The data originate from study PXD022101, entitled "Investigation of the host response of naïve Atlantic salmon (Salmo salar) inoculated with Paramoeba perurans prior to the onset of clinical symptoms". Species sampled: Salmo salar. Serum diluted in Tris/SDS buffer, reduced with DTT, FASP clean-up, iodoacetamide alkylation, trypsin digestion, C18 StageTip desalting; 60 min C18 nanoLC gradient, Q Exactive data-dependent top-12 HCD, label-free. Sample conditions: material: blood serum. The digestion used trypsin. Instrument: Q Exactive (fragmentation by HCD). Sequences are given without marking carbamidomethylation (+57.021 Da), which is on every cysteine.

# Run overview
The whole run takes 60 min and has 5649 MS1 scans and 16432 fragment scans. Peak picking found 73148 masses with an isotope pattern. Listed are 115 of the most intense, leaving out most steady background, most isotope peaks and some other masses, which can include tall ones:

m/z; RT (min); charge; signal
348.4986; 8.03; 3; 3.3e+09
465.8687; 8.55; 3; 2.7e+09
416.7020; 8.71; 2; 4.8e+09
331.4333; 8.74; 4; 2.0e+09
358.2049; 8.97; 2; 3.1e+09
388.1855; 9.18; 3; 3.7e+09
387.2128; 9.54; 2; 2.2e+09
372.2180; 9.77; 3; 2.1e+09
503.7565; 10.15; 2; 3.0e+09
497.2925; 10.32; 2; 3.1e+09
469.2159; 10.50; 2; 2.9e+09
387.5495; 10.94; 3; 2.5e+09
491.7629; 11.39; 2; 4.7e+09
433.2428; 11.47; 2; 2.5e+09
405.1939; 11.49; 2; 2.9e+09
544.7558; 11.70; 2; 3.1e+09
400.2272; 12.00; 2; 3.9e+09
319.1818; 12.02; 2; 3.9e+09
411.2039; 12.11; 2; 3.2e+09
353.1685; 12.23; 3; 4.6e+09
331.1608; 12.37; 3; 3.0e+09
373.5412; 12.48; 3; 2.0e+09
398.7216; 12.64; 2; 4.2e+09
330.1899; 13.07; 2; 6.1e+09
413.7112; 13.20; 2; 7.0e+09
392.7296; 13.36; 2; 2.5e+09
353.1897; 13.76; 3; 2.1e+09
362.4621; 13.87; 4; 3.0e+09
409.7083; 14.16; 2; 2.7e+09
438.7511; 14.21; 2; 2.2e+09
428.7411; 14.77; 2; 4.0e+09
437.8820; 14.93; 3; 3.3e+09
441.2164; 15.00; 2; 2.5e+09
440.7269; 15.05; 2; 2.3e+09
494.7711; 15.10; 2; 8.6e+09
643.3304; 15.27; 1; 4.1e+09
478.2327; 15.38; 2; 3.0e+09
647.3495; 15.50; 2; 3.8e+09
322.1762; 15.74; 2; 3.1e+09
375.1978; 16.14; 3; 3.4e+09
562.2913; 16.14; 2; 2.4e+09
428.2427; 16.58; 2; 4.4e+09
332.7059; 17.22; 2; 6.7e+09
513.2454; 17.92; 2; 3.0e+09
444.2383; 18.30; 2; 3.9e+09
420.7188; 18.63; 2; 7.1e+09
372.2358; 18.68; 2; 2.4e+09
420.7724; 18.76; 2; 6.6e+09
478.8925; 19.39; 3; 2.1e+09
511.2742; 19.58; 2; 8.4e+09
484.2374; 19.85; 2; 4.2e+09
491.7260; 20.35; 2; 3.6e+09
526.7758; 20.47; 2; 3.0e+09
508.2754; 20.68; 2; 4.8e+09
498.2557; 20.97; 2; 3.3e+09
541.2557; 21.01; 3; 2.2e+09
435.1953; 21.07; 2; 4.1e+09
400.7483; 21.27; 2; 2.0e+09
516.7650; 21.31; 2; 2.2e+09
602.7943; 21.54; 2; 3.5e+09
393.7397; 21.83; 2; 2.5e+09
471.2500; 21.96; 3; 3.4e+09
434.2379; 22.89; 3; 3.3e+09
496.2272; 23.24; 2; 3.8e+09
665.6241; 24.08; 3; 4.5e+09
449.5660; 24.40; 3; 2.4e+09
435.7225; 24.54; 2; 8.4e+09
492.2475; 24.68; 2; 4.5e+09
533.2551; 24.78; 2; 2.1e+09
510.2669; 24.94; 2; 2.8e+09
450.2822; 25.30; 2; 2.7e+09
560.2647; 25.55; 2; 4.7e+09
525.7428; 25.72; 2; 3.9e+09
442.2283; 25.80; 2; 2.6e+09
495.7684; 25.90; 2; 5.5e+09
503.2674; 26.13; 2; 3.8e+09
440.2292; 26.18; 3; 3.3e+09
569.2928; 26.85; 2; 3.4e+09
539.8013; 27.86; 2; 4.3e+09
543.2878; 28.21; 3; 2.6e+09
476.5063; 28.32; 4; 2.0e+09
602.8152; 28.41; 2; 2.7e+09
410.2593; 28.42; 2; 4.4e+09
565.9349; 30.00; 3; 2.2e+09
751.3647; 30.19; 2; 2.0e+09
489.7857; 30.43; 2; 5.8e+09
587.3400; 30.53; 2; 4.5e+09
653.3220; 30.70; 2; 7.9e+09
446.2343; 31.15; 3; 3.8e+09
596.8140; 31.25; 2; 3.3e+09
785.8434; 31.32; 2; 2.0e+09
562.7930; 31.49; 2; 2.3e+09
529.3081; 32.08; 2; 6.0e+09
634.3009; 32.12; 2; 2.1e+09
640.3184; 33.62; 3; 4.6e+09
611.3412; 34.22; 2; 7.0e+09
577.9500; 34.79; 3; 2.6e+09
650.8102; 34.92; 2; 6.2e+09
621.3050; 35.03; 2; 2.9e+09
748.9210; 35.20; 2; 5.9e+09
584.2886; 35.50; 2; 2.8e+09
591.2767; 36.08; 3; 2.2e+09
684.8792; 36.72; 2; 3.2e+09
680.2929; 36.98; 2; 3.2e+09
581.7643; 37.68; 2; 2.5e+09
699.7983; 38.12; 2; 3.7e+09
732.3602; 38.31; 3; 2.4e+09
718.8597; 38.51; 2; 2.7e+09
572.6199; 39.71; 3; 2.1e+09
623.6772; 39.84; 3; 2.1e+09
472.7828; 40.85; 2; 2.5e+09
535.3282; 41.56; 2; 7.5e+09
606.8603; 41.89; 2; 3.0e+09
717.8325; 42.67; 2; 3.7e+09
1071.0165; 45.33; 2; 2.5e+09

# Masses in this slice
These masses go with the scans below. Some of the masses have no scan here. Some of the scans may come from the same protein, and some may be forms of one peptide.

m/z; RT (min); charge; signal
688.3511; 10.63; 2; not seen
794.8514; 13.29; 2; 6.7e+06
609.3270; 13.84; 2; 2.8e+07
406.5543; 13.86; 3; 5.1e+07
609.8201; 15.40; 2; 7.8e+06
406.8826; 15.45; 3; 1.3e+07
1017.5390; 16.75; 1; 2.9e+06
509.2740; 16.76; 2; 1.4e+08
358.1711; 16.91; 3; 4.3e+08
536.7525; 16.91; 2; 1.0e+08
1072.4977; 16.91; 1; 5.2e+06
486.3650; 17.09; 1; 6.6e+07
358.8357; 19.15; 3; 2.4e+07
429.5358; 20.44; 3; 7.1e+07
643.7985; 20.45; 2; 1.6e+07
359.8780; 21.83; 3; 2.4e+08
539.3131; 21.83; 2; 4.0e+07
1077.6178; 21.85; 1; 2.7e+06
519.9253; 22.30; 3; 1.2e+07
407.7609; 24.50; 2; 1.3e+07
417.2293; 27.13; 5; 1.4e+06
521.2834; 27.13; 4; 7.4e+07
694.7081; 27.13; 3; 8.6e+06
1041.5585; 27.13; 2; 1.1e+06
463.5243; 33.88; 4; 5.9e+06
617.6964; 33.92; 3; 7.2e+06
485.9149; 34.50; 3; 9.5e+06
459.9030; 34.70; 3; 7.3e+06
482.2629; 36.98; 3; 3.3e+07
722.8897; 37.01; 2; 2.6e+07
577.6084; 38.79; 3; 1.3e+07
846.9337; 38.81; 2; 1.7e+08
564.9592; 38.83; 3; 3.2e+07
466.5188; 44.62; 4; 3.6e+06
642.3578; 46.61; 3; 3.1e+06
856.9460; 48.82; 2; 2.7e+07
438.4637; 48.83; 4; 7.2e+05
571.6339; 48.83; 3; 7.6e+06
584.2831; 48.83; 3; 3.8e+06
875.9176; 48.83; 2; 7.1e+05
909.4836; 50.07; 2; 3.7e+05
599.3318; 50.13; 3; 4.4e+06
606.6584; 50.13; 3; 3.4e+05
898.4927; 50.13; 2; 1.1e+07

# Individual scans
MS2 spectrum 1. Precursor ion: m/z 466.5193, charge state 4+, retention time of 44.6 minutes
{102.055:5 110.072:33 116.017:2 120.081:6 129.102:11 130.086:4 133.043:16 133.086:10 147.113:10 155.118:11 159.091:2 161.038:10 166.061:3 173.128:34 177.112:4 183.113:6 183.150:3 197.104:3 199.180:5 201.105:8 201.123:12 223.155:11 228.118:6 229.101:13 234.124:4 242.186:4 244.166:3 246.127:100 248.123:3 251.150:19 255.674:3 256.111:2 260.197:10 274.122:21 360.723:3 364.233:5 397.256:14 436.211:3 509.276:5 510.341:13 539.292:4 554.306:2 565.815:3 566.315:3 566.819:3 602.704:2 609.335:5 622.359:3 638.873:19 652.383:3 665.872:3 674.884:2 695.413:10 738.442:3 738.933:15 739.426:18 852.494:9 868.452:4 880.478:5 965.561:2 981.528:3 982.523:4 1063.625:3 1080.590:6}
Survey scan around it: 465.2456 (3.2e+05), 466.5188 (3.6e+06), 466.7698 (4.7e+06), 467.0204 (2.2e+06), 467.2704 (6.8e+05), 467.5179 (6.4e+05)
Identified fragments:
ion	m/z
imm E	102.055
imm H	110.072
y1-H2O	129.102
y1-NH3	130.086
a1	133.043
y1	147.113
LS-CO internal	173.128
LS-H2O internal	183.113
LS internal	201.123
IH-CO internal	223.155
y2-H2O	242.186
a2	246.127
IH internal	251.150
y4++	255.674
b2-H2O	256.111
y2	260.197
b2	274.122
y6-H2O++	360.723
IHL internal	364.233
y3	397.256
y4	510.341
b10-H2O++	554.306
y11++	638.873
y12++	695.413
y13++	738.933
b8-NH3	880.478
y9	1063.625
Potential peptides:
* CILSIGRPLDEVIHLK (near certain)
From: A disintegrin and metalloproteinase with thrombospondin motifs 13 (adamts13, A0A1S3NJZ7)

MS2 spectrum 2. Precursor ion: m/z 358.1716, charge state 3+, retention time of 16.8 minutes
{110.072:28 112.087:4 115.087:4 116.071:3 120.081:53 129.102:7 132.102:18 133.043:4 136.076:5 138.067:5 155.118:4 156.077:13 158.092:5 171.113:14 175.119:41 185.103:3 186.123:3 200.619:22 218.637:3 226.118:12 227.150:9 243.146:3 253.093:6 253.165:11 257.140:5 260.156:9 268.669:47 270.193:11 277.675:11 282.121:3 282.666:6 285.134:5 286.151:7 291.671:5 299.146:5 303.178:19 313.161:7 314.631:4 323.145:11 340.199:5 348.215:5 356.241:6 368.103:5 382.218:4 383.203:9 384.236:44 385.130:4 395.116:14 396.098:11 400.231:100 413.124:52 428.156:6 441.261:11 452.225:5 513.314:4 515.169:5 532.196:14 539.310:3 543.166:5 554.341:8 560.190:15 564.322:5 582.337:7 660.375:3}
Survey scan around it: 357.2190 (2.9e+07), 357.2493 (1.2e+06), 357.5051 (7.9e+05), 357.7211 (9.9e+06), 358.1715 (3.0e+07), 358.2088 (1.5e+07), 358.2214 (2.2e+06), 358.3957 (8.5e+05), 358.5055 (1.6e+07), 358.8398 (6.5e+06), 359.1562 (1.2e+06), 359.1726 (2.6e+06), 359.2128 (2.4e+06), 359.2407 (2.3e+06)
Identified fragments:
ion	m/z
imm H	110.072
imm R-NH3	112.087
imm F	120.081
a1	133.043
y1-NH3	158.092
y1	175.119
y3++	200.619
PQ internal	226.118
DH internal	253.093
HF-CO internal	257.140
HF internal	285.134
y2-NH3	286.151
y2	303.178
y3-H2O	382.218
y3-NH3	383.203
a3	385.130
b3-H2O	395.116
y3	400.231
b3	413.124
y4	513.314
a4	532.196
b4	560.190
Potential peptides:
* CDHFIPQR (near certain)
From: Apolipoprotein B-100 isoform X1 (apobb.1, A0A1S3M8X5)

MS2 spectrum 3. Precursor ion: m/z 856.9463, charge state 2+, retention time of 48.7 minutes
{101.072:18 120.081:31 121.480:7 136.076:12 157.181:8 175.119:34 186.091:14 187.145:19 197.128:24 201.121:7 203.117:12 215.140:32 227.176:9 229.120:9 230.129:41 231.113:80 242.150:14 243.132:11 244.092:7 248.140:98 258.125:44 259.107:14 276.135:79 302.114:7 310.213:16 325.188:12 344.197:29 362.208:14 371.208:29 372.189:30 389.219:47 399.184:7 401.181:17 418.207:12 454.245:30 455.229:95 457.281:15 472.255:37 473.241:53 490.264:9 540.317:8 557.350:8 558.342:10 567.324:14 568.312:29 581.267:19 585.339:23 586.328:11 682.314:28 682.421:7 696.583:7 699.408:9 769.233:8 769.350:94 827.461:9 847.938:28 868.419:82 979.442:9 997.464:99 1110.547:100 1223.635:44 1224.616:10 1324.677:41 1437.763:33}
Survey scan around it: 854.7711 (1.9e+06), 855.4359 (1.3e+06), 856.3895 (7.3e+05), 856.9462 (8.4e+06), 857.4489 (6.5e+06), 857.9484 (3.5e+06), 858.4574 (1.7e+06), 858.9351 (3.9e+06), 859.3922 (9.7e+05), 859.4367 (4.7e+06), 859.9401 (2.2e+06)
Identified fragments:
ion	m/z
a1	101.072
imm F	120.081
imm Y	136.076
y1	175.119
LT-CO internal	187.145
LT-H2O internal	197.128
LT internal	215.140
LL internal	227.176
EV internal	229.120
NE internal	244.092
a2	248.140
b2-H2O	258.125
b2-NH3	259.107
b2	276.135
FLT-H2O internal	344.197
FLT internal	362.208
b3-H2O	371.208
b3-NH3	372.189
b3	389.219
y3-NH3	401.181
y3	418.207
b4-H2O	472.255
b4-NH3	473.241
b4	490.264
y4	581.267
b5-H2O	585.339
b5-NH3	586.328
y5	682.314
b6-NH3	699.408
y6	769.350
b7-H2O	827.461
p-H2O++	847.938
y7	868.419
y8-H2O	979.442
y8	997.464
y9	1110.547
y10	1223.635
y11	1324.677
y12	1437.763
Potential peptides:
* QFLTLLEVSTYNER (near certain)
From: Apolipoprotein B-100 isoform X1 (apobb.1, A0A1S3M8X5)

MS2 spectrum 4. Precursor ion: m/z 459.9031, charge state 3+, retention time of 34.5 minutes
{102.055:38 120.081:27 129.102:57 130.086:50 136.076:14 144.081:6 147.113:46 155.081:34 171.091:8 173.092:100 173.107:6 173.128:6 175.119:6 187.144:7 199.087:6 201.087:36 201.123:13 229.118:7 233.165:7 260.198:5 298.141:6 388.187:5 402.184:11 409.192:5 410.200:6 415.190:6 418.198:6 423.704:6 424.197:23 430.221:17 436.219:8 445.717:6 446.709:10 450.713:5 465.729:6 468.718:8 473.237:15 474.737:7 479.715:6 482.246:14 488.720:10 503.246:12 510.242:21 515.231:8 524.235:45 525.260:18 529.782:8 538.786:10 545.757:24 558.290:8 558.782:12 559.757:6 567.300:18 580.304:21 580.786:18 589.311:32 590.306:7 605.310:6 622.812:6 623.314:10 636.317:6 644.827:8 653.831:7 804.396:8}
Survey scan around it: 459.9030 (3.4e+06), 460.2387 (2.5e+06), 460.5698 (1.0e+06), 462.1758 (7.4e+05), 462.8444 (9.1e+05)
Identified fragments:
ion	m/z
imm E	102.055
y1-H2O	129.102
y1-NH3	130.086
y1	147.113
a2	173.092
b2	201.087
y2	260.198
y5++	298.141
y9-H2O++	473.237
y9++	482.246
y10-H2O++	529.782
y10++	538.786
y11-H2O++	580.304
y11++	589.311
y12-H2O++	644.827
y12++	653.831
Potential peptides:
* AETLSPAIPEALK with a calcium ion in place of two protons (+37.947 Da) (unlocalised) (very likely)
From: Apolipoprotein B-100 isoform X1 (apobb.1, A0A1S3M8X5)

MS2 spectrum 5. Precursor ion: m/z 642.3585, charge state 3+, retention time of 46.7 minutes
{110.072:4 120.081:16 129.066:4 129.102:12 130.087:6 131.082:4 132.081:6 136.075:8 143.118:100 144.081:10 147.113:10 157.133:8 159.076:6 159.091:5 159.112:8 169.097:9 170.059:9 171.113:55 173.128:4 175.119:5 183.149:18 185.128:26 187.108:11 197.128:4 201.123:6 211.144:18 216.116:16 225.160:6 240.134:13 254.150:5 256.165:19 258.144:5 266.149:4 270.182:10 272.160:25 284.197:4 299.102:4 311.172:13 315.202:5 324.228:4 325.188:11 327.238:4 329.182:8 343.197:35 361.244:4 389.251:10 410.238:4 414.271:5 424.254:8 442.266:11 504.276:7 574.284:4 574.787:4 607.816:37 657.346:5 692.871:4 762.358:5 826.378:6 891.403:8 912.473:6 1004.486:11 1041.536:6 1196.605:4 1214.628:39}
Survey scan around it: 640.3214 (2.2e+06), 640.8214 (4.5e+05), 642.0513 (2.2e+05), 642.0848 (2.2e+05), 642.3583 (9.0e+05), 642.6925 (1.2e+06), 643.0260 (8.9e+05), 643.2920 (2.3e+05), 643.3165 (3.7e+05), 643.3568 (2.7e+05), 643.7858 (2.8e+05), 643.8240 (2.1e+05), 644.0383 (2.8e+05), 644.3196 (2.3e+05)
Identified fragments:
ion	m/z
y1-H2O	129.102
y1-NH3	130.087
SA-CO internal	131.082
a2	143.118
y1	147.113
AL-CO internal	157.133
SA internal	159.076
VS-CO internal	159.112
VS-H2O internal	169.097
b2	171.113
PL-CO internal	183.149
AL internal	185.128
VS internal	187.108
VP internal	197.128
PL internal	211.144
VSA-H2O internal	240.134
SAL-H2O internal	254.150
ALA internal	256.165
VSA internal	258.144
b3	270.182
SAL internal	272.160
LAV internal	284.197
PLL internal	324.228
SALA internal	343.197
y3	389.251
b5-H2O	410.238
y4	504.276
y10++	607.816
y11++	657.346
y12++	692.871
y6	762.358
y7	891.403
y8	1004.486
y10-H2O	1196.605
y10	1214.628
Potential peptides:
* GIVSALAVPLLEEEN(+0.98)NKK (very likely)
From: Apolipoprotein B-100 isoform X1 (apobb.1, A0A1S3M8X5)

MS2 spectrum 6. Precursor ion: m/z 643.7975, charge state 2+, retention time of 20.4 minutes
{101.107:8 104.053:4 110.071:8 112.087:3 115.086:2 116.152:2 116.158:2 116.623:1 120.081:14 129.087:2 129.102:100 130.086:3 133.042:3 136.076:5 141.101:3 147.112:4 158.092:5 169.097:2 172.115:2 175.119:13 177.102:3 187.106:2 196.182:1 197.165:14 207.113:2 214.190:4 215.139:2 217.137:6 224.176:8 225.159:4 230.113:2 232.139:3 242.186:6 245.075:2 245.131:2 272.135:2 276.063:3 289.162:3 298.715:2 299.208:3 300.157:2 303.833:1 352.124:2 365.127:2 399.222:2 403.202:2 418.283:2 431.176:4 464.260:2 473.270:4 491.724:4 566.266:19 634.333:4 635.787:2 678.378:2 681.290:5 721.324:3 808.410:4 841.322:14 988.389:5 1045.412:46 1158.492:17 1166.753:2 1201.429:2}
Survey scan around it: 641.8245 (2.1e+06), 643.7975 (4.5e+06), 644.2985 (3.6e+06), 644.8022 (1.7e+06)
Identified fragments:
ion	m/z
a1	101.107
imm R-NH3	112.087
imm F	120.081
imm C(cam)	133.042
imm Y	136.076
y1-NH3	158.092
y1	175.119
a2	214.190
b2-H2O	224.176
b2-NH3	225.159
b2	242.186
y2-NH3	272.135
CD internal	276.063
y2	289.162
b3	299.208
GFC internal	365.127
y3	403.202
y4	566.266
y5	681.290
b6	721.324
y6	841.322
y7	988.389
y8	1045.412
y9	1158.492
Potential peptides:
* KLGFCDYNNR (near certain)
From: Complement C1q subcomponent subunit C (C1QC, B5X3K9)

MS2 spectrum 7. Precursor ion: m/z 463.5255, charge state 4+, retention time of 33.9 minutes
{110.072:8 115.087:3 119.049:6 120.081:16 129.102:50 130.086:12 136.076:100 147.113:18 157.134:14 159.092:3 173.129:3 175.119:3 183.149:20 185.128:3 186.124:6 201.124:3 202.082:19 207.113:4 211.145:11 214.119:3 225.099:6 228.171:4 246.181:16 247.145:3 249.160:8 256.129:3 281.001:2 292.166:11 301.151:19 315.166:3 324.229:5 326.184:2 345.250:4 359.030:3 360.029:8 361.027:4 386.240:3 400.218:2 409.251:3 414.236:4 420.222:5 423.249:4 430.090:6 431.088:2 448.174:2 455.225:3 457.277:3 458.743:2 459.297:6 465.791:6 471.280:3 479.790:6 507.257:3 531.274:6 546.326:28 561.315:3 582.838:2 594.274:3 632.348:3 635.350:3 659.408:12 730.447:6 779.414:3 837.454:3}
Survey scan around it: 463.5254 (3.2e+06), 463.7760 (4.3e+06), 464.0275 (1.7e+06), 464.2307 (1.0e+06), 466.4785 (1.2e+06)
Identified fragments:
ion	m/z
y1-H2O	129.102
y1-NH3	130.086
imm Y	136.076
y1	147.113
AL-CO internal	157.134
y3++	173.129
PI-CO internal	183.149
AL internal	185.128
NV-CO internal	186.124
LS internal	201.124
SN internal	202.082
PI internal	211.145
NV internal	214.119
y2-H2O	228.171
y2	246.181
b2	292.166
SNV internal	301.151
LSN internal	315.166
PIL internal	324.229
y3	345.250
SNVV internal	400.218
LSNV internal	414.236
b3	420.222
b7++	423.249
y4	459.297
b8-NH3++	471.280
b8++	479.790
b4	507.257
y5	546.326
b5	635.350
y6	659.408
y7	730.447
Potential peptides:
* YKQSKPILYALSNVVK (near certain)
From: Apolipoprotein B-100 isoform X1 (apobb.1, A0A1S3M8X5)

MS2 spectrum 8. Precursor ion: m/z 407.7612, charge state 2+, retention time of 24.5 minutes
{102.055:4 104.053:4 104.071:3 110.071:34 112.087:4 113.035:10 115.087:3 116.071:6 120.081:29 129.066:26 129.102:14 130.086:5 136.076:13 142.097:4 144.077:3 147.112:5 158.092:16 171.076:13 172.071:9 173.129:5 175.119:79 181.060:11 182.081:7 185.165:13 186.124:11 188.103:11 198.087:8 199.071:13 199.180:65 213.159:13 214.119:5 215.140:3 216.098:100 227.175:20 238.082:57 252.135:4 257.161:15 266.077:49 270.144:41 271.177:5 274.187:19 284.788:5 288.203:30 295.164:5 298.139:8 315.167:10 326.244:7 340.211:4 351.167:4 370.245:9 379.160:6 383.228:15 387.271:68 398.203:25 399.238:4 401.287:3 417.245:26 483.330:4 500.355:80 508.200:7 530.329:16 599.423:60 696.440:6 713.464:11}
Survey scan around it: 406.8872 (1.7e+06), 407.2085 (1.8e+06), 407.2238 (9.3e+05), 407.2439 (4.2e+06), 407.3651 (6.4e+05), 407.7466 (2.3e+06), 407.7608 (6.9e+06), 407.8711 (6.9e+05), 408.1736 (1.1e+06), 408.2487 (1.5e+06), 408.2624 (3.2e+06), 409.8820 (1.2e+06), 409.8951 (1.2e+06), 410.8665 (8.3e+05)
Identified fragments:
ion	m/z
imm R-NH3	112.087
y1-NH3	158.092
y1	175.119
VL-CO internal	185.165
NV-CO internal	186.124
a2	188.103
b2-H2O	198.087
b2-NH3	199.071
LL-CO internal	199.180
VL internal	213.159
NV internal	214.119
b2	216.098
LL internal	227.175
y2-NH3	257.161
y2	274.187
b3-NH3	298.139
b3	315.167
VLL internal	326.244
y3-NH3	370.245
y3	387.271
y4-NH3	483.330
y4	500.355
y5	599.423
y6-NH3	696.440
y6	713.464
Potential peptides:
* TNVLLVR (near certain)
From: A disintegrin and metalloproteinase with thrombospondin motifs 13 (adamts13, A0A1S3NJZ7)

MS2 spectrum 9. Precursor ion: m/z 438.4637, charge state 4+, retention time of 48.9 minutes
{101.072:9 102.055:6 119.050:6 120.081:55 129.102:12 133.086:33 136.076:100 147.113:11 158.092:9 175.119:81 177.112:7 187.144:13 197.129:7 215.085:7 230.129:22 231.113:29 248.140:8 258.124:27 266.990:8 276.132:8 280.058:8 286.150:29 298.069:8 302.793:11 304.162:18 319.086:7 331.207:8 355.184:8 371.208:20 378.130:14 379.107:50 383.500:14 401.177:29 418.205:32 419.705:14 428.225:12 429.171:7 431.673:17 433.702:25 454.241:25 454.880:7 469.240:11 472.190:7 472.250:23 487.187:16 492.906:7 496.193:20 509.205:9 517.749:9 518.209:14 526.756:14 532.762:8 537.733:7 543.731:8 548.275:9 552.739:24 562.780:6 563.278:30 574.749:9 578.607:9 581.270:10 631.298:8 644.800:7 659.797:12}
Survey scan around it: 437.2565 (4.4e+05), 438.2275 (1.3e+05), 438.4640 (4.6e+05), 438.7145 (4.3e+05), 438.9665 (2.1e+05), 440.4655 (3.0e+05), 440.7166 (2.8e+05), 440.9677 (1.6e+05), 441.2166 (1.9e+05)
Relative to scan 3, the neutral mass is about 37.95 Da heavier. The peaks in common include that scan's b2, y1, y3 and y4.
Identified fragments:
ion	m/z
a1	101.072
imm E	102.055
imm F	120.081
imm Y	136.076
y1-NH3	158.092
y1	175.119
a2	248.140
b2-H2O	258.124
b2	276.132
y2-H2O	286.150
y2	304.162
b3-H2O	371.208
y3-NH3	401.177
y3	418.205
b4-H2O	472.250
y8-H2O++	509.205
y8++	518.209
y9++	574.749
y4	581.270
y10++	631.298
Potential peptides:
* QFLTLLEVSTYNER, carrying a calcium ion in place of two protons (+37.947 Da) at an undetermined site (very likely)
From: Apolipoprotein B-100 isoform X1 (apobb.1, A0A1S3M8X5)

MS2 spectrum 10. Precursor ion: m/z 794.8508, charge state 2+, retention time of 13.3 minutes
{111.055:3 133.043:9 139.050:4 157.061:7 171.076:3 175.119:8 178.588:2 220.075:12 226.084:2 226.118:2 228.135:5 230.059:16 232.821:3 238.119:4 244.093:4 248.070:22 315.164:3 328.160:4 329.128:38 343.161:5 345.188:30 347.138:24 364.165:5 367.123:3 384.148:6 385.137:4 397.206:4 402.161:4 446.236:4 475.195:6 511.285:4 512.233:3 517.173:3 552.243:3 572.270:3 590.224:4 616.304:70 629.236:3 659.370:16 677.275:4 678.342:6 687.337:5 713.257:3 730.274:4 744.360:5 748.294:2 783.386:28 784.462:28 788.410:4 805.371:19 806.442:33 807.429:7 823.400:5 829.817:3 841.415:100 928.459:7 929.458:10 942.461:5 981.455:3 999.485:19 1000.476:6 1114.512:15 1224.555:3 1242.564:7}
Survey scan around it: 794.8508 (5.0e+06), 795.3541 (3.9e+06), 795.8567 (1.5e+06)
Identified fragments:
ion	m/z
a1	133.043
P(+15.99)G internal	171.076
y1	175.119
a2	220.075
PGA internal	226.118
VQ internal	228.135
b2-H2O	230.059
QD internal	244.093
b2	248.070
SVQ internal	315.164
y3-NH3	328.160
b3-H2O	329.128
VQD internal	343.161
y3	345.188
b3	347.138
QDGT internal	402.161
y4	446.236
b4	475.195
b5	590.224
y6	616.304
b6-H2O	629.236
y7	687.337
b7-H2O	730.274
y8	744.360
b7	748.294
y9-H2O	823.400
y9	841.415
y10	942.461
y11	999.485
y12	1114.512
y13-H2O	1224.555
y13	1242.564
Potential peptides:
* CSVQDGTPGAP(+15.99)GTP(+15.99)GR (likely)
From: Complement C1q subcomponent subunit C (C1QC, B5X3K9), if the peptide is right

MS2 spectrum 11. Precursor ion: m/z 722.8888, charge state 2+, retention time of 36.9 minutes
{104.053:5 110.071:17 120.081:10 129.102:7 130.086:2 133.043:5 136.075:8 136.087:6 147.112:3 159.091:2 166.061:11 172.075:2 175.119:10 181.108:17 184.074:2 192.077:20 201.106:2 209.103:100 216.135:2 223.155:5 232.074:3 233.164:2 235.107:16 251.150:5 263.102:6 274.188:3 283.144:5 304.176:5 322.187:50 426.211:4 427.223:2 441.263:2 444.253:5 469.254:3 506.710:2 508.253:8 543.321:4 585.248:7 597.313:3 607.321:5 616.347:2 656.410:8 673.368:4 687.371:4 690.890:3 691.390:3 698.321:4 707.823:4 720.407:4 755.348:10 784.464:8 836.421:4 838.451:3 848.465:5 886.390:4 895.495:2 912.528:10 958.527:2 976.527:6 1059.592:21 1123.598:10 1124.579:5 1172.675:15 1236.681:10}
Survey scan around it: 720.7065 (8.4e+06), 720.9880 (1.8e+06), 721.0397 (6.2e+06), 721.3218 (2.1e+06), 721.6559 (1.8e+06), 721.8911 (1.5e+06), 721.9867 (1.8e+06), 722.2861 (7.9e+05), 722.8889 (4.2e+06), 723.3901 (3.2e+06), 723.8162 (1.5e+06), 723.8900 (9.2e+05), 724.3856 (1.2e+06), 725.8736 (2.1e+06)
Identified fragments:
ion	m/z
imm M	104.053
imm H	110.071
imm F	120.081
y1	175.119
a2	181.108
b2	209.103
HL-CO internal	223.155
HL internal	251.150
y2	274.188
b3-H2O	304.176
b3	322.187
a4	441.263
y4-CH4SO	444.253
b4	469.254
y4	508.253
y5-CH4SO	543.321
b5	597.313
y5	607.321
y6-CH4SO	656.410
y11++	687.371
p-CH4SO++	690.890
p-CH4SO++ 13C	691.390
y6	720.407
y7-CH4SO	784.464
b7	838.451
y7	848.465
y8-CH4SO	912.528
y8	976.527
y9-CH4SO	1059.592
y9	1123.598
y10-CH4SO	1172.675
y10	1236.681
Potential peptides:
* AHLFQQLVSM(+15.99)VR (near certain)
From: Apolipoprotein B-100 isoform X1 (apobb.1, A0A1S3M8X5)

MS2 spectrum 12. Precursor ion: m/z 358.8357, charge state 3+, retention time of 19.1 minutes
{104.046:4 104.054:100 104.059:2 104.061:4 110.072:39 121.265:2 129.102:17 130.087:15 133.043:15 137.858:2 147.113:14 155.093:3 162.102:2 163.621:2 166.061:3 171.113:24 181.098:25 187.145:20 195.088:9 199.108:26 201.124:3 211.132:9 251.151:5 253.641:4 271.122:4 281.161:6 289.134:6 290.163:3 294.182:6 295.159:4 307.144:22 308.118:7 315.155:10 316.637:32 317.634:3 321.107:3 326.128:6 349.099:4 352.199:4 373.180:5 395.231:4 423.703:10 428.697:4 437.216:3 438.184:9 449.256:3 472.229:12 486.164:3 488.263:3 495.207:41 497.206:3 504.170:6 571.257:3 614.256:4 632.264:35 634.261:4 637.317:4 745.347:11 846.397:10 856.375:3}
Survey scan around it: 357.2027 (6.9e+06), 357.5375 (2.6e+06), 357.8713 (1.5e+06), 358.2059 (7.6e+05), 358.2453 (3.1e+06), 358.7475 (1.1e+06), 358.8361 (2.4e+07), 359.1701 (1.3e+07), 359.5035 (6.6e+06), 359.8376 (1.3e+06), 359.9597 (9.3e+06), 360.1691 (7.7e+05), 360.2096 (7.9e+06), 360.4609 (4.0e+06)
Identified fragments:
ion	m/z
imm M	104.054
imm H	110.072
y1-H2O	129.102
y1-NH3	130.087
imm C(cam)	133.043
y1	147.113
PT-CO internal	171.113
PT-H2O internal	181.098
HG internal	195.088
PT internal	199.108
IH internal	251.151
y2-H2O	289.134
y2	307.144
y8+++	315.155
y5++	316.637
HGM internal	326.128
GMC internal	349.099
TIH internal	352.199
y6++	373.180
y7++	423.703
y3	438.184
y8++	472.229
y4	495.207
y5	632.264
b6	637.317
y6	745.347
y7	846.397
Potential peptides:
* MPTIHGMCK (near certain)
From: Apolipoprotein B-100 isoform X1 (apobb.1, A0A1S3M8X5)

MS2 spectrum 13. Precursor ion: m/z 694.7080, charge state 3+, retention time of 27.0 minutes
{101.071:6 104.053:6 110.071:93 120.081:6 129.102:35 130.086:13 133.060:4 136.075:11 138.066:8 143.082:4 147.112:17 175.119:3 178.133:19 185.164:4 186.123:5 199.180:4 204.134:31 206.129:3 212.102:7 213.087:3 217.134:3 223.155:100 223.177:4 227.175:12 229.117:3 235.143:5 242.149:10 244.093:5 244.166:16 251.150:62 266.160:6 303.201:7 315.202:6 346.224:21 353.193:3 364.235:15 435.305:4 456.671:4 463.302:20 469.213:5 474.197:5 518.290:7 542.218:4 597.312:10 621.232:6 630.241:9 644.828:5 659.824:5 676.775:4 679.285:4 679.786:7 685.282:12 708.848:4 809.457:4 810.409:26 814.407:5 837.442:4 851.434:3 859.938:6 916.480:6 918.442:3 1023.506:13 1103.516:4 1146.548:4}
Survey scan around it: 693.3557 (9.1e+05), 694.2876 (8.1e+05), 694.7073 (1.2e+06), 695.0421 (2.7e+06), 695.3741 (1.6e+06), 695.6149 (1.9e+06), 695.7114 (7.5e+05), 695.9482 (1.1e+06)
Identified fragments:
ion	m/z
imm H	110.071
imm F	120.081
y1-H2O	129.102
y1-NH3	130.086
imm Y	136.075
y1	147.112
y2-H2O	186.123
IL-CO internal	199.180
y2	204.134
a2	223.155
IL internal	227.175
b2	251.150
HK internal	266.160
y3	303.201
b3-H2O	346.224
SHK internal	353.193
b3	364.235
a4	435.305
b4	463.302
y5	518.290
PFSHK internal	597.312
y12++	644.828
y15++	810.409
y8	837.442
y16-NH3++	851.434
y16++	859.938
y17++	916.480
y10	1023.506
Potential peptides:
* HILVPFSHKGEYGVTNVGK (near certain)
From: Apolipoprotein B-100 isoform X1 (apobb.1, A0A1S3M8X5)

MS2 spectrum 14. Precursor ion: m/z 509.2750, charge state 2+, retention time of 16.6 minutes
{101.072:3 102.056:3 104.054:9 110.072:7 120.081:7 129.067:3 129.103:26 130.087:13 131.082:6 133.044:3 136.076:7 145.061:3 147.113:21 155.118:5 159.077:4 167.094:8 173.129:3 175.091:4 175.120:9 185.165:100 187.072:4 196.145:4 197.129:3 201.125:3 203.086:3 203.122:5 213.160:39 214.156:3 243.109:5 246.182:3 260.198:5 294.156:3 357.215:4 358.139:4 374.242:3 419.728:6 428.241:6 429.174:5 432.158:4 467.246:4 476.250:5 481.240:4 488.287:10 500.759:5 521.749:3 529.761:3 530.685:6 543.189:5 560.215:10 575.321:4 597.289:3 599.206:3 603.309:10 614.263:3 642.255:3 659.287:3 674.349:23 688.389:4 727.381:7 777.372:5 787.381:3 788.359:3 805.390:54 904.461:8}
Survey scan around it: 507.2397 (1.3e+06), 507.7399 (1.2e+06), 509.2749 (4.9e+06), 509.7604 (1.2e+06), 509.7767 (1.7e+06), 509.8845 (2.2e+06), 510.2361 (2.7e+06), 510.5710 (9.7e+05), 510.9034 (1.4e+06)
Identified fragments:
ion	m/z
imm Q	101.072
imm M	104.054
y1-H2O	129.103
y1-NH3	130.087
y1	147.113
AD-CO internal	159.077
MA-CO internal	175.091
a2	185.165
AD internal	187.072
MA internal	203.086
b2	213.160
NQ internal	243.109
y2	246.182
y3-NH3	357.215
DNQ internal	358.139
y3	374.242
ADNQ internal	429.174
MADN internal	432.158
y4	488.287
p-NH3++	500.759
y5	603.309
y6	674.349
y7-H2O	787.381
y7-NH3	788.359
y7	805.390
y8	904.461
Potential peptides:
* IVMADNQVK (near certain)
From: a variant or close relative of Apolipoprotein B-100 isoform X1 (apobb.1, A0A1S3M8X5)

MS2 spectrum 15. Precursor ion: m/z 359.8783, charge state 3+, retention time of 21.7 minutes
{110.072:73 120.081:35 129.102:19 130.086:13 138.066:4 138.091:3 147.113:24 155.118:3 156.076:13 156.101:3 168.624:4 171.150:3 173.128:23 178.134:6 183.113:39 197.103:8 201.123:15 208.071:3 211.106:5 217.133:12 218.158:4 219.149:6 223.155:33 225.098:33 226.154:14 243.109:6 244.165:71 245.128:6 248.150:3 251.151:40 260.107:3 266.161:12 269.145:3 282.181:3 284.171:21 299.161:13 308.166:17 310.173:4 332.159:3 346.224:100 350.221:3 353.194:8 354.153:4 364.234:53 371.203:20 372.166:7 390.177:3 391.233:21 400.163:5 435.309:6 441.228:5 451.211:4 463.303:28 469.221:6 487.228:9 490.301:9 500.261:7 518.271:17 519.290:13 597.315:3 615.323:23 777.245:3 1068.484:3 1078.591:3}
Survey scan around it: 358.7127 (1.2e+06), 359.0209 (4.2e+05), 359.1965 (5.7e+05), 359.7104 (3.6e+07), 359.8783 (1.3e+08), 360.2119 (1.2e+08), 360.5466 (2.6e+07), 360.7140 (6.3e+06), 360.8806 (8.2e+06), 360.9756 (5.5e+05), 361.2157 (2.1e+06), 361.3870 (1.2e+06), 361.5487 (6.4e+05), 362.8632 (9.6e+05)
Against scan 13, this peptide measures about 1004.49 Da lighter. Shared peaks include that scan's b2, b3, b4 and y1. Shifted by that mass, divided by the ion's charge: scan 13's y15++ to 308.166 (y5++ here).
Identified fragments:
ion	m/z
imm H	110.072
imm F	120.081
y1-H2O	129.102
y1-NH3	130.086
y1	147.113
SH-CO internal	197.103
PF-CO internal	217.133
a2	223.155
SH internal	225.098
PF internal	245.128
b2	251.151
y2-H2O	266.161
y2	284.171
y5-H2O++	299.161
y5++	308.166
PFS internal	332.159
b3-H2O	346.224
y3-H2O	353.194
FSH-H2O internal	354.153
b3	364.234
y3	371.203
FSH internal	372.166
a4	435.309
b4	463.303
PFSH internal	469.221
y4-H2O	500.261
y4	518.271
y5-H2O	597.315
y5	615.323
Potential peptides:
* HILVPFSHK (near certain)
From: Apolipoprotein B-100 isoform X1 (apobb.1, A0A1S3M8X5)

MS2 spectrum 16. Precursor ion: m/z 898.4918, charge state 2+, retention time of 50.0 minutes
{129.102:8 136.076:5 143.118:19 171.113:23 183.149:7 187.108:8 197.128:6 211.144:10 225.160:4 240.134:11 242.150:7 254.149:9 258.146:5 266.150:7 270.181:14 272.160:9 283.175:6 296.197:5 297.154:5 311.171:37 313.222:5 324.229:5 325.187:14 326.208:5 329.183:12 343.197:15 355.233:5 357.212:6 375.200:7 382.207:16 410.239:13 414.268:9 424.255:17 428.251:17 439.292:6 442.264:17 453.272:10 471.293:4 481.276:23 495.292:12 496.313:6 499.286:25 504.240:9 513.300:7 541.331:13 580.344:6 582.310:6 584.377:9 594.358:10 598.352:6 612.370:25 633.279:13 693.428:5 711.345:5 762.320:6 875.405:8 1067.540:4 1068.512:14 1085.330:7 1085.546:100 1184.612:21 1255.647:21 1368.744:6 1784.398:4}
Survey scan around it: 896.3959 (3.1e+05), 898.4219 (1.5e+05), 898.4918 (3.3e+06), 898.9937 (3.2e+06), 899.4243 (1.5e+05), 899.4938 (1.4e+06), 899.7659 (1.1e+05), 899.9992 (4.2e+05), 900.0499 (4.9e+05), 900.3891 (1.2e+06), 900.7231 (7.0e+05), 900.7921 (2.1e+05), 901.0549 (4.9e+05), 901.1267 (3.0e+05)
Against scan 5, this peptide measures about 129.08 Da lighter. Shared peaks include scan 5's b2 and b3. Shifted by that mass: that scan's y4 to 375.200 (y3 here), y6 to 633.279 (y5 here), y7 to 762.320 (y6 here), y8 to 875.405 (y7 here), y10 to 1085.546 (y9 here).
Identified fragments:
ion	m/z
y1-H2O	129.102
a2	143.118
b2	171.113
PL-CO internal	183.149
VS internal	187.108
VP internal	197.128
PL internal	211.144
VSA-H2O internal	240.134
SAL-H2O internal	254.149
VSA internal	258.146
b3	270.181
SAL internal	272.160
PLL internal	324.229
SALA internal	343.197
ALAV internal	355.233
b4	357.212
y3	375.200
b5-H2O	410.239
b5	428.251
PLLE internal	453.272
y4	504.240
b6	541.331
PLLEE internal	582.310
a7	584.377
b7-H2O	594.358
b7	612.370
y5	633.279
b8-H2O	693.428
y6	762.320
y7	875.405
y9-H2O	1067.540
y9-NH3	1068.512
y9	1085.546
y10	1184.612
y11	1255.647
y12	1368.744
Potential peptides:
* GIVSALAVPLLEEENNK (near certain)
From: Apolipoprotein B-100 isoform X1 (apobb.1, A0A1S3M8X5)

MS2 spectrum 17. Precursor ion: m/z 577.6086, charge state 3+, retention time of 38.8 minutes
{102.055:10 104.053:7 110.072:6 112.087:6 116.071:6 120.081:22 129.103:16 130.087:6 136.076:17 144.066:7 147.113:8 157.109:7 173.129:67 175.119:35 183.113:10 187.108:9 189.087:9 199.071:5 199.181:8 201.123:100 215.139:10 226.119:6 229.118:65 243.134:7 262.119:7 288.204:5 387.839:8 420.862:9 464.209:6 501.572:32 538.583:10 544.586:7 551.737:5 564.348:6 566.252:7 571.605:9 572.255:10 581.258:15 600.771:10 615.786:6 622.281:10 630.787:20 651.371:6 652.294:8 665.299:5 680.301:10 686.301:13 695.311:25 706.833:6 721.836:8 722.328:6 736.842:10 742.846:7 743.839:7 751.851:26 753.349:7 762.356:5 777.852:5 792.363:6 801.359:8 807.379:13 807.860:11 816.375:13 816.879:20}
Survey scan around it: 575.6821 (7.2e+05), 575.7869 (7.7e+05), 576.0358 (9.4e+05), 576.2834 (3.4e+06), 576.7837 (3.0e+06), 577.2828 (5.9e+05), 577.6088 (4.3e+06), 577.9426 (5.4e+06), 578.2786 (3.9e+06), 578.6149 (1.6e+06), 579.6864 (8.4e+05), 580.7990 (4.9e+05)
Identified fragments: nothing assigned
Potential peptides: no reliable match

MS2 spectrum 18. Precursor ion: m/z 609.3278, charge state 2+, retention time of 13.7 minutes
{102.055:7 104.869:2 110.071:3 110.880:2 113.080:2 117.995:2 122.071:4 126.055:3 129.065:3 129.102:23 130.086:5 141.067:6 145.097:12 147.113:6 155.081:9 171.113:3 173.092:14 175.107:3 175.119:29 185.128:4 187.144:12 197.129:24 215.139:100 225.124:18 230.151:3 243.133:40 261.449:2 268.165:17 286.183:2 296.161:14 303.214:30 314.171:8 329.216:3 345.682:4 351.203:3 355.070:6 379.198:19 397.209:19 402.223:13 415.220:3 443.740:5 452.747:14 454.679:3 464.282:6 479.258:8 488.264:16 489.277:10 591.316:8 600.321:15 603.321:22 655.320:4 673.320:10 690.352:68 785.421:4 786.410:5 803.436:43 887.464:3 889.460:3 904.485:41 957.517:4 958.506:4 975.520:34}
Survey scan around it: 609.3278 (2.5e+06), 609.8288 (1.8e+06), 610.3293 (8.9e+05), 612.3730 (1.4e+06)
Identified fragments:
ion	m/z
a1	102.055
AT-CO internal	145.097
AT-H2O internal	155.081
AT internal	173.092
y1	175.119
LA internal	185.128
a2	215.139
b2-H2O	225.124
b2	243.133
y2-NH3	286.183
b3-H2O	296.161
y2	303.214
b3	314.171
y6++	345.682
b4-H2O	397.209
y7++	402.223
b4	415.220
y8-H2O++	443.740
y8++	452.747
y9-H2O++	479.258
y9++	488.264
y4	489.277
p-H2O++	600.321
y5	603.321
y6-NH3	673.320
y6	690.352
y7-H2O	785.421
y7	803.436
y8-NH3	887.464
y8	904.485
y9-H2O	957.517
y9-NH3	958.506
y9	975.520
Potential peptides:
* ELATLSNGEKR (near certain)
From: Apolipoprotein B-100 isoform X1 (apobb.1, A0A1S3M8X5)

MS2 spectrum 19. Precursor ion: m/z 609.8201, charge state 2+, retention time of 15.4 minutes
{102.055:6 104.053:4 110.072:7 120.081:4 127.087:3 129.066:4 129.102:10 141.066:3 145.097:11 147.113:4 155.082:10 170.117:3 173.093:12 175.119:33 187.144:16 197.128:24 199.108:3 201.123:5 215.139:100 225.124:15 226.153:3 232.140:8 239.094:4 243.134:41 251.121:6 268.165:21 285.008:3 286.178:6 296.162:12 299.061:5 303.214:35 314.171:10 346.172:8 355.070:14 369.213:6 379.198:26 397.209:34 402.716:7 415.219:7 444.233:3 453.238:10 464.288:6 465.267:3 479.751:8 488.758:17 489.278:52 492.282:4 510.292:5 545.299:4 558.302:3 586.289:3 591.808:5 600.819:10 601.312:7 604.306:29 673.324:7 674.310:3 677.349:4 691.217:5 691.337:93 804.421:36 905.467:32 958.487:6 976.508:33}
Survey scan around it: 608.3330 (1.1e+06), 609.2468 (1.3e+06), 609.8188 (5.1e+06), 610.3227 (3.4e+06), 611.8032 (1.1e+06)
Against scan 18, the neutral mass is about 0.98 Da heavier. The peaks in common include that scan's b2, b3, b4, y1, y2 and y4. Shifted by that mass, divided by the ion's charge: scan 18's y5 to 604.306, y6 to 691.337, y6++ to 346.172, y7 to 804.421, y7++ to 402.716.
Identified fragments:
ion	m/z
a1	102.055
AT-CO internal	145.097
AT-H2O internal	155.082
AT internal	173.093
y1	175.119
LS internal	201.123
a2	215.139
b2-H2O	225.124
b2	243.134
a3	286.178
b3-H2O	296.162
y2	303.214
b3	314.171
y6++	346.172
b4-H2O	397.209
y7++	402.716
b4	415.219
y8-H2O++	444.233
y8++	453.238
y9-H2O++	479.751
y9++	488.758
y4	489.278
b5-H2O	510.292
y10++	545.299
y5-H2O	586.289
p-H2O++	600.819
p-NH3++	601.312
y5	604.306
y6-H2O	673.324
y6-NH3	674.310
y6	691.337
y7	804.421
y8	905.467
y9-H2O	958.487
y9	976.508
Potential peptides:
* ELATLSN(+0.98)GEKR (near certain)
From: Apolipoprotein B-100 isoform X1 (apobb.1, A0A1S3M8X5)

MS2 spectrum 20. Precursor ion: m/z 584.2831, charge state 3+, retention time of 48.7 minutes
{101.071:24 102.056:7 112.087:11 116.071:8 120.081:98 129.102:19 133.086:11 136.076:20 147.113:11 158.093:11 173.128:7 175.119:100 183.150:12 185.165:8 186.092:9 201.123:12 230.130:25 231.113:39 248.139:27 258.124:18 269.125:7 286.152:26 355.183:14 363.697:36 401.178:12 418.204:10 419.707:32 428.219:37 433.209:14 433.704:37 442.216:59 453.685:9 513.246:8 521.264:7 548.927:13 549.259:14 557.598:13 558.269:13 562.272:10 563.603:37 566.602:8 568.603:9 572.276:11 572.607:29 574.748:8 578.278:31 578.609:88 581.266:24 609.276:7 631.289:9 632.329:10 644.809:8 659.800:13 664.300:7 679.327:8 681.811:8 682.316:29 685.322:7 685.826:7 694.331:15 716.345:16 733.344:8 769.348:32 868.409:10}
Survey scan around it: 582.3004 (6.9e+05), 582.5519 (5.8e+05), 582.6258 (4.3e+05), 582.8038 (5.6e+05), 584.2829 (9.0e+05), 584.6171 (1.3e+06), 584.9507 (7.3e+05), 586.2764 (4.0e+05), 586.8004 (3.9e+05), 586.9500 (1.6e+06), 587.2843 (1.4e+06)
The same neutral mass as scan 9, in a different charge state and at about the same time. The peaks in common include that scan's y1, y3, y4, y9++ and y10++.
Identified fragments:
ion	m/z
a1	101.071
imm E	102.056
imm R-NH3	112.087
imm F	120.081
imm Y	136.076
y1-NH3	158.093
y1	175.119
a2	248.139
b2-H2O	258.124
y2-H2O	286.152
y3-NH3	401.178
y3	418.204
y9++	574.748
p-H2O+++	578.278
p-NH3+++	578.609
y4	581.266
y10++	631.289
y5-H2O	664.300
y11++	681.811
y5	682.316
y6	769.348
y7	868.409
Potential peptides:
* QFLTLLEVSTYNER, carrying a calcium ion in place of two protons (+37.947 Da) at an undetermined site (very likely)
From: Apolipoprotein B-100 isoform X1 (apobb.1, A0A1S3M8X5)

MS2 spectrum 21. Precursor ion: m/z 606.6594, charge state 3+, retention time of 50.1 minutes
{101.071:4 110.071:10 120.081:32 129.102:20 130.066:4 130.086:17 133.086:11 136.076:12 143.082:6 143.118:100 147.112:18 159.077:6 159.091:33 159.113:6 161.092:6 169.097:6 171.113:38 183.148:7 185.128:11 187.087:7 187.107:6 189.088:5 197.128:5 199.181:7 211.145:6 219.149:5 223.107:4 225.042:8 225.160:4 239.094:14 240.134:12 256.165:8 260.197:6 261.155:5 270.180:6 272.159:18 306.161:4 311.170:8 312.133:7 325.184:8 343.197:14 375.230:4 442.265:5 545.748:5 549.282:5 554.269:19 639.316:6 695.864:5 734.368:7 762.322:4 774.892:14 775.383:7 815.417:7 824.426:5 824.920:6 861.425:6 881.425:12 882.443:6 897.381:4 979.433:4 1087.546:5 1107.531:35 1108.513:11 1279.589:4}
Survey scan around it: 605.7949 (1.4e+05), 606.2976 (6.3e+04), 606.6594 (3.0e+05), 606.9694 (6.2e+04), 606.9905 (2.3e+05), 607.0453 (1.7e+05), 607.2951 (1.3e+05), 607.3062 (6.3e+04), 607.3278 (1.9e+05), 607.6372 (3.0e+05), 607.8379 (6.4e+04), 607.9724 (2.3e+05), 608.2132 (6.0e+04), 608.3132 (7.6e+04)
Compared with scan 16, the neutral mass is about 21.99 Da heavier. The peaks in common include scan 16's b2 and b3. Shifted by that mass: scan 16's y7 to 897.381, y9 to 1107.531.
Identified fragments:
ion	m/z
y1-H2O	129.102
y1-NH3	130.086
a2	143.118
y1	147.112
SA internal	159.077
VS-CO internal	159.113
VS-H2O internal	169.097
b2	171.113
PL-CO internal	183.148
AL internal	185.128
VS internal	187.107
VP internal	197.128
PL internal	211.145
ALA internal	256.165
y2	261.155
b3	270.180
SAL internal	272.159
SALA internal	343.197
y9-NH3++	545.748
y9++	554.269
y11++	639.316
y12++	695.864
y14++	774.892
y15-H2O++	815.417
y15++	824.426
y15++ 13C	824.920
y7	897.381
y9	1107.531
Potential peptides:
* GIVSALAVPLLEEENNK plus a sodium ion in place of a proton (+21.982 Da), site not determined (very likely)
From: Apolipoprotein B-100 isoform X1 (apobb.1, A0A1S3M8X5)

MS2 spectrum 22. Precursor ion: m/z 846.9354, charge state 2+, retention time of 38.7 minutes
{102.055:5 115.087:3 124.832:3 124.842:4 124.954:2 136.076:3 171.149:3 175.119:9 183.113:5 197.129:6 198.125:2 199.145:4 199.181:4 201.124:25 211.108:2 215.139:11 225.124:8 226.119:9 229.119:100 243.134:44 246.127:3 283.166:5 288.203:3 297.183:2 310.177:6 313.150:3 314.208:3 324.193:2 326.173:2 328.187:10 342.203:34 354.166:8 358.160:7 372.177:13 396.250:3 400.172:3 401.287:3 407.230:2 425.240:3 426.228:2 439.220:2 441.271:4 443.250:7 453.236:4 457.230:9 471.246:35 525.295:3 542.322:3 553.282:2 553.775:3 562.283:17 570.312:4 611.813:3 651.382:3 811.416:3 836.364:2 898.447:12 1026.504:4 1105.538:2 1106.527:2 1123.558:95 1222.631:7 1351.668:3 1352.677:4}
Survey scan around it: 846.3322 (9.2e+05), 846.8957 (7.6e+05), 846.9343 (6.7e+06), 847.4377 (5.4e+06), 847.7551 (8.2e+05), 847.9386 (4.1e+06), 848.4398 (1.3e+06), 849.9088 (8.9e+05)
Identified fragments:
ion	m/z
imm E	102.055
imm Y	136.076
y1	175.119
VP internal	197.129
PQ-CO internal	198.125
a2	201.124
b2-H2O	211.108
EI-CO internal	215.139
EI-H2O internal	225.124
PQ internal	226.119
b2	229.119
EI internal	243.134
y2	288.203
PQS internal	313.150
a3	314.208
b3-H2O	324.193
EVP internal	326.173
b3	342.203
EIE-H2O internal	354.166
EIE internal	372.177
y3	401.287
a4	443.250
b4-H2O	453.236
b4	471.246
a5	542.322
y9-H2O++	553.282
y9-NH3++	553.775
y9++	562.283
b5	570.312
y10++	611.813
y5	651.382
y6	811.416
y7	898.447
y8	1026.504
y9-H2O	1105.538
y9-NH3	1106.527
y9	1123.558
y10	1222.631
y11	1351.668
y11 13C	1352.677
Potential peptides:
* VEIEVPQSCSYILR (near certain)
From: Apolipoprotein B-100 isoform X1 (apobb.1, A0A1S3M8X5)

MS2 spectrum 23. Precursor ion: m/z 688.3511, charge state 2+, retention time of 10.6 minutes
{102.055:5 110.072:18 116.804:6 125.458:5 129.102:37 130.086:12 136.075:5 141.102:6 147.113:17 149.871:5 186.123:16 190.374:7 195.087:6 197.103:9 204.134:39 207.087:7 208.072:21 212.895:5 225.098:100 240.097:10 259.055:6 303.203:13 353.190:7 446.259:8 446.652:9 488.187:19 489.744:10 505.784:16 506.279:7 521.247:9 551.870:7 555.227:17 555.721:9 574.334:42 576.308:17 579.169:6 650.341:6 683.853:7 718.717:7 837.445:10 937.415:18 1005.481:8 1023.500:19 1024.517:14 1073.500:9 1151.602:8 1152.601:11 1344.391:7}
Against scan 13, this peptide measures about 706.41 Da lighter. Shared peaks include scan 13's y1, y2, y3 and y8.
Identified fragments:
ion	m/z
imm E	102.055
imm H	110.072
y1-H2O	129.102
y1-NH3	130.086
imm Y	136.075
y1	147.113
y2-H2O	186.123
a2	197.103
y2	204.134
b2-H2O	207.087
b2	225.098
y3	303.203
b3	353.190
b5-H2O	521.247
y11++	576.308
y8	837.445
b10	1073.500
y11	1151.602
y11 13C	1152.601
Potential peptides:
* SHKGEYGVTNVGK (near certain)
From: Apolipoprotein B-100 isoform X1 (apobb.1, A0A1S3M8X5)

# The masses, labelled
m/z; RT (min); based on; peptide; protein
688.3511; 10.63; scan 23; SHKGEYGVTNVGK; apobb.1
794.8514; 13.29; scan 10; CSVQDGTPGAP(+15.99)GTP(+15.99)GR (uncertain); C1QC, if the peptide is right
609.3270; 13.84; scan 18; ELATLSNGEKR; apobb.1
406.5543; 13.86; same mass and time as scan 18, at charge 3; ELATLSNGEKR; apobb.1
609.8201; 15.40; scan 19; ELATLSN(+0.98)GEKR; apobb.1
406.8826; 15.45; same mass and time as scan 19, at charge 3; ELATLSN(+0.98)GEKR; apobb.1
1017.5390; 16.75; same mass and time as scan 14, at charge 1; IVMADNQVK; a variant or close relative of apobb.1
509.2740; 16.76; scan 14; IVMADNQVK; a variant or close relative of apobb.1
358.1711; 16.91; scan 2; CDHFIPQR; apobb.1
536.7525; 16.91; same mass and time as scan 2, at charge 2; CDHFIPQR; apobb.1
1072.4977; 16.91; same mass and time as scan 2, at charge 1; CDHFIPQR; apobb.1
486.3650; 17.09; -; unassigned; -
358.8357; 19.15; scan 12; MPTIHGMCK; apobb.1
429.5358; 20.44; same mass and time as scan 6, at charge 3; KLGFCDYNNR; C1QC
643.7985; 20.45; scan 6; KLGFCDYNNR; C1QC
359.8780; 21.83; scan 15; HILVPFSHK; apobb.1
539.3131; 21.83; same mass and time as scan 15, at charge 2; HILVPFSHK; apobb.1
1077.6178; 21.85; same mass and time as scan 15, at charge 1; HILVPFSHK; apobb.1
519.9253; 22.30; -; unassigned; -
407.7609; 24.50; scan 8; TNVLLVR; adamts13
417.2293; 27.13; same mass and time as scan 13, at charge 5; HILVPFSHKGEYGVTNVGK; apobb.1
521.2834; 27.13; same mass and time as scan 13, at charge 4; HILVPFSHKGEYGVTNVGK; apobb.1
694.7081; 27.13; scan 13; HILVPFSHKGEYGVTNVGK; apobb.1
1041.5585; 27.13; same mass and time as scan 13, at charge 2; HILVPFSHKGEYGVTNVGK; apobb.1
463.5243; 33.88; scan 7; YKQSKPILYALSNVVK; apobb.1
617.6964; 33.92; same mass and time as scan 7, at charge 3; YKQSKPILYALSNVVK; apobb.1
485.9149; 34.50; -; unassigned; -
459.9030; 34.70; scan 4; AETLSPAIPEALK and a calcium ion in place of two protons (+37.947 Da), position not fixed by the fragments; apobb.1
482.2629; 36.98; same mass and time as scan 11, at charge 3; AHLFQQLVSM(+15.99)VR; apobb.1
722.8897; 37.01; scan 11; AHLFQQLVSM(+15.99)VR; apobb.1
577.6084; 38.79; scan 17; unassigned; -
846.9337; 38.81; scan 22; VEIEVPQSCSYILR; apobb.1
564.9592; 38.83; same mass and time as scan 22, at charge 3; VEIEVPQSCSYILR; apobb.1
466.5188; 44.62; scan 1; CILSIGRPLDEVIHLK; adamts13
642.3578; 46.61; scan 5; GIVSALAVPLLEEEN(+0.98)NKK; apobb.1
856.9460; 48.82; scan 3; QFLTLLEVSTYNER; apobb.1
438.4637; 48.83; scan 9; QFLTLLEVSTYNER, carrying a calcium ion in place of two protons (+37.947 Da) at an undetermined site; apobb.1
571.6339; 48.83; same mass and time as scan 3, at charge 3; QFLTLLEVSTYNER; apobb.1
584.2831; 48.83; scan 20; QFLTLLEVSTYNER plus a calcium ion in place of two protons (+37.947 Da), site not determined; apobb.1
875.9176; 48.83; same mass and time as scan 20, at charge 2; QFLTLLEVSTYNER with a calcium ion in place of two protons (+37.947 Da); the site is not settled; apobb.1
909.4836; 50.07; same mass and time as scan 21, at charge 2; GIVSALAVPLLEEENNK and a sodium ion in place of a proton (+21.982 Da), position not fixed by the fragments; apobb.1
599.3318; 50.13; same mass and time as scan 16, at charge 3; GIVSALAVPLLEEENNK; apobb.1
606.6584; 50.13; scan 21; GIVSALAVPLLEEENNK with a sodium ion in place of a proton (+21.982 Da) (unlocalised); apobb.1
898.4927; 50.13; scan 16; GIVSALAVPLLEEENNK; apobb.1

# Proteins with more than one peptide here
- Scans 1 and 8: 2 peptides of A disintegrin and metalloproteinase with thrombospondin motifs 13 (adamts13, A0A1S3NJZ7). These scans cover residues 1358-1373 and 1411-1417 of its 1555 residues.
- Scans 2, 3, 4, 5, 7, 9, 11, 12, 13, 14, 15, 16, 18, 19, 20, 21, 22 and 23: 14 peptides of Apolipoprotein B-100 isoform X1 (apobb.1, A0A1S3M8X5) or of its close relatives.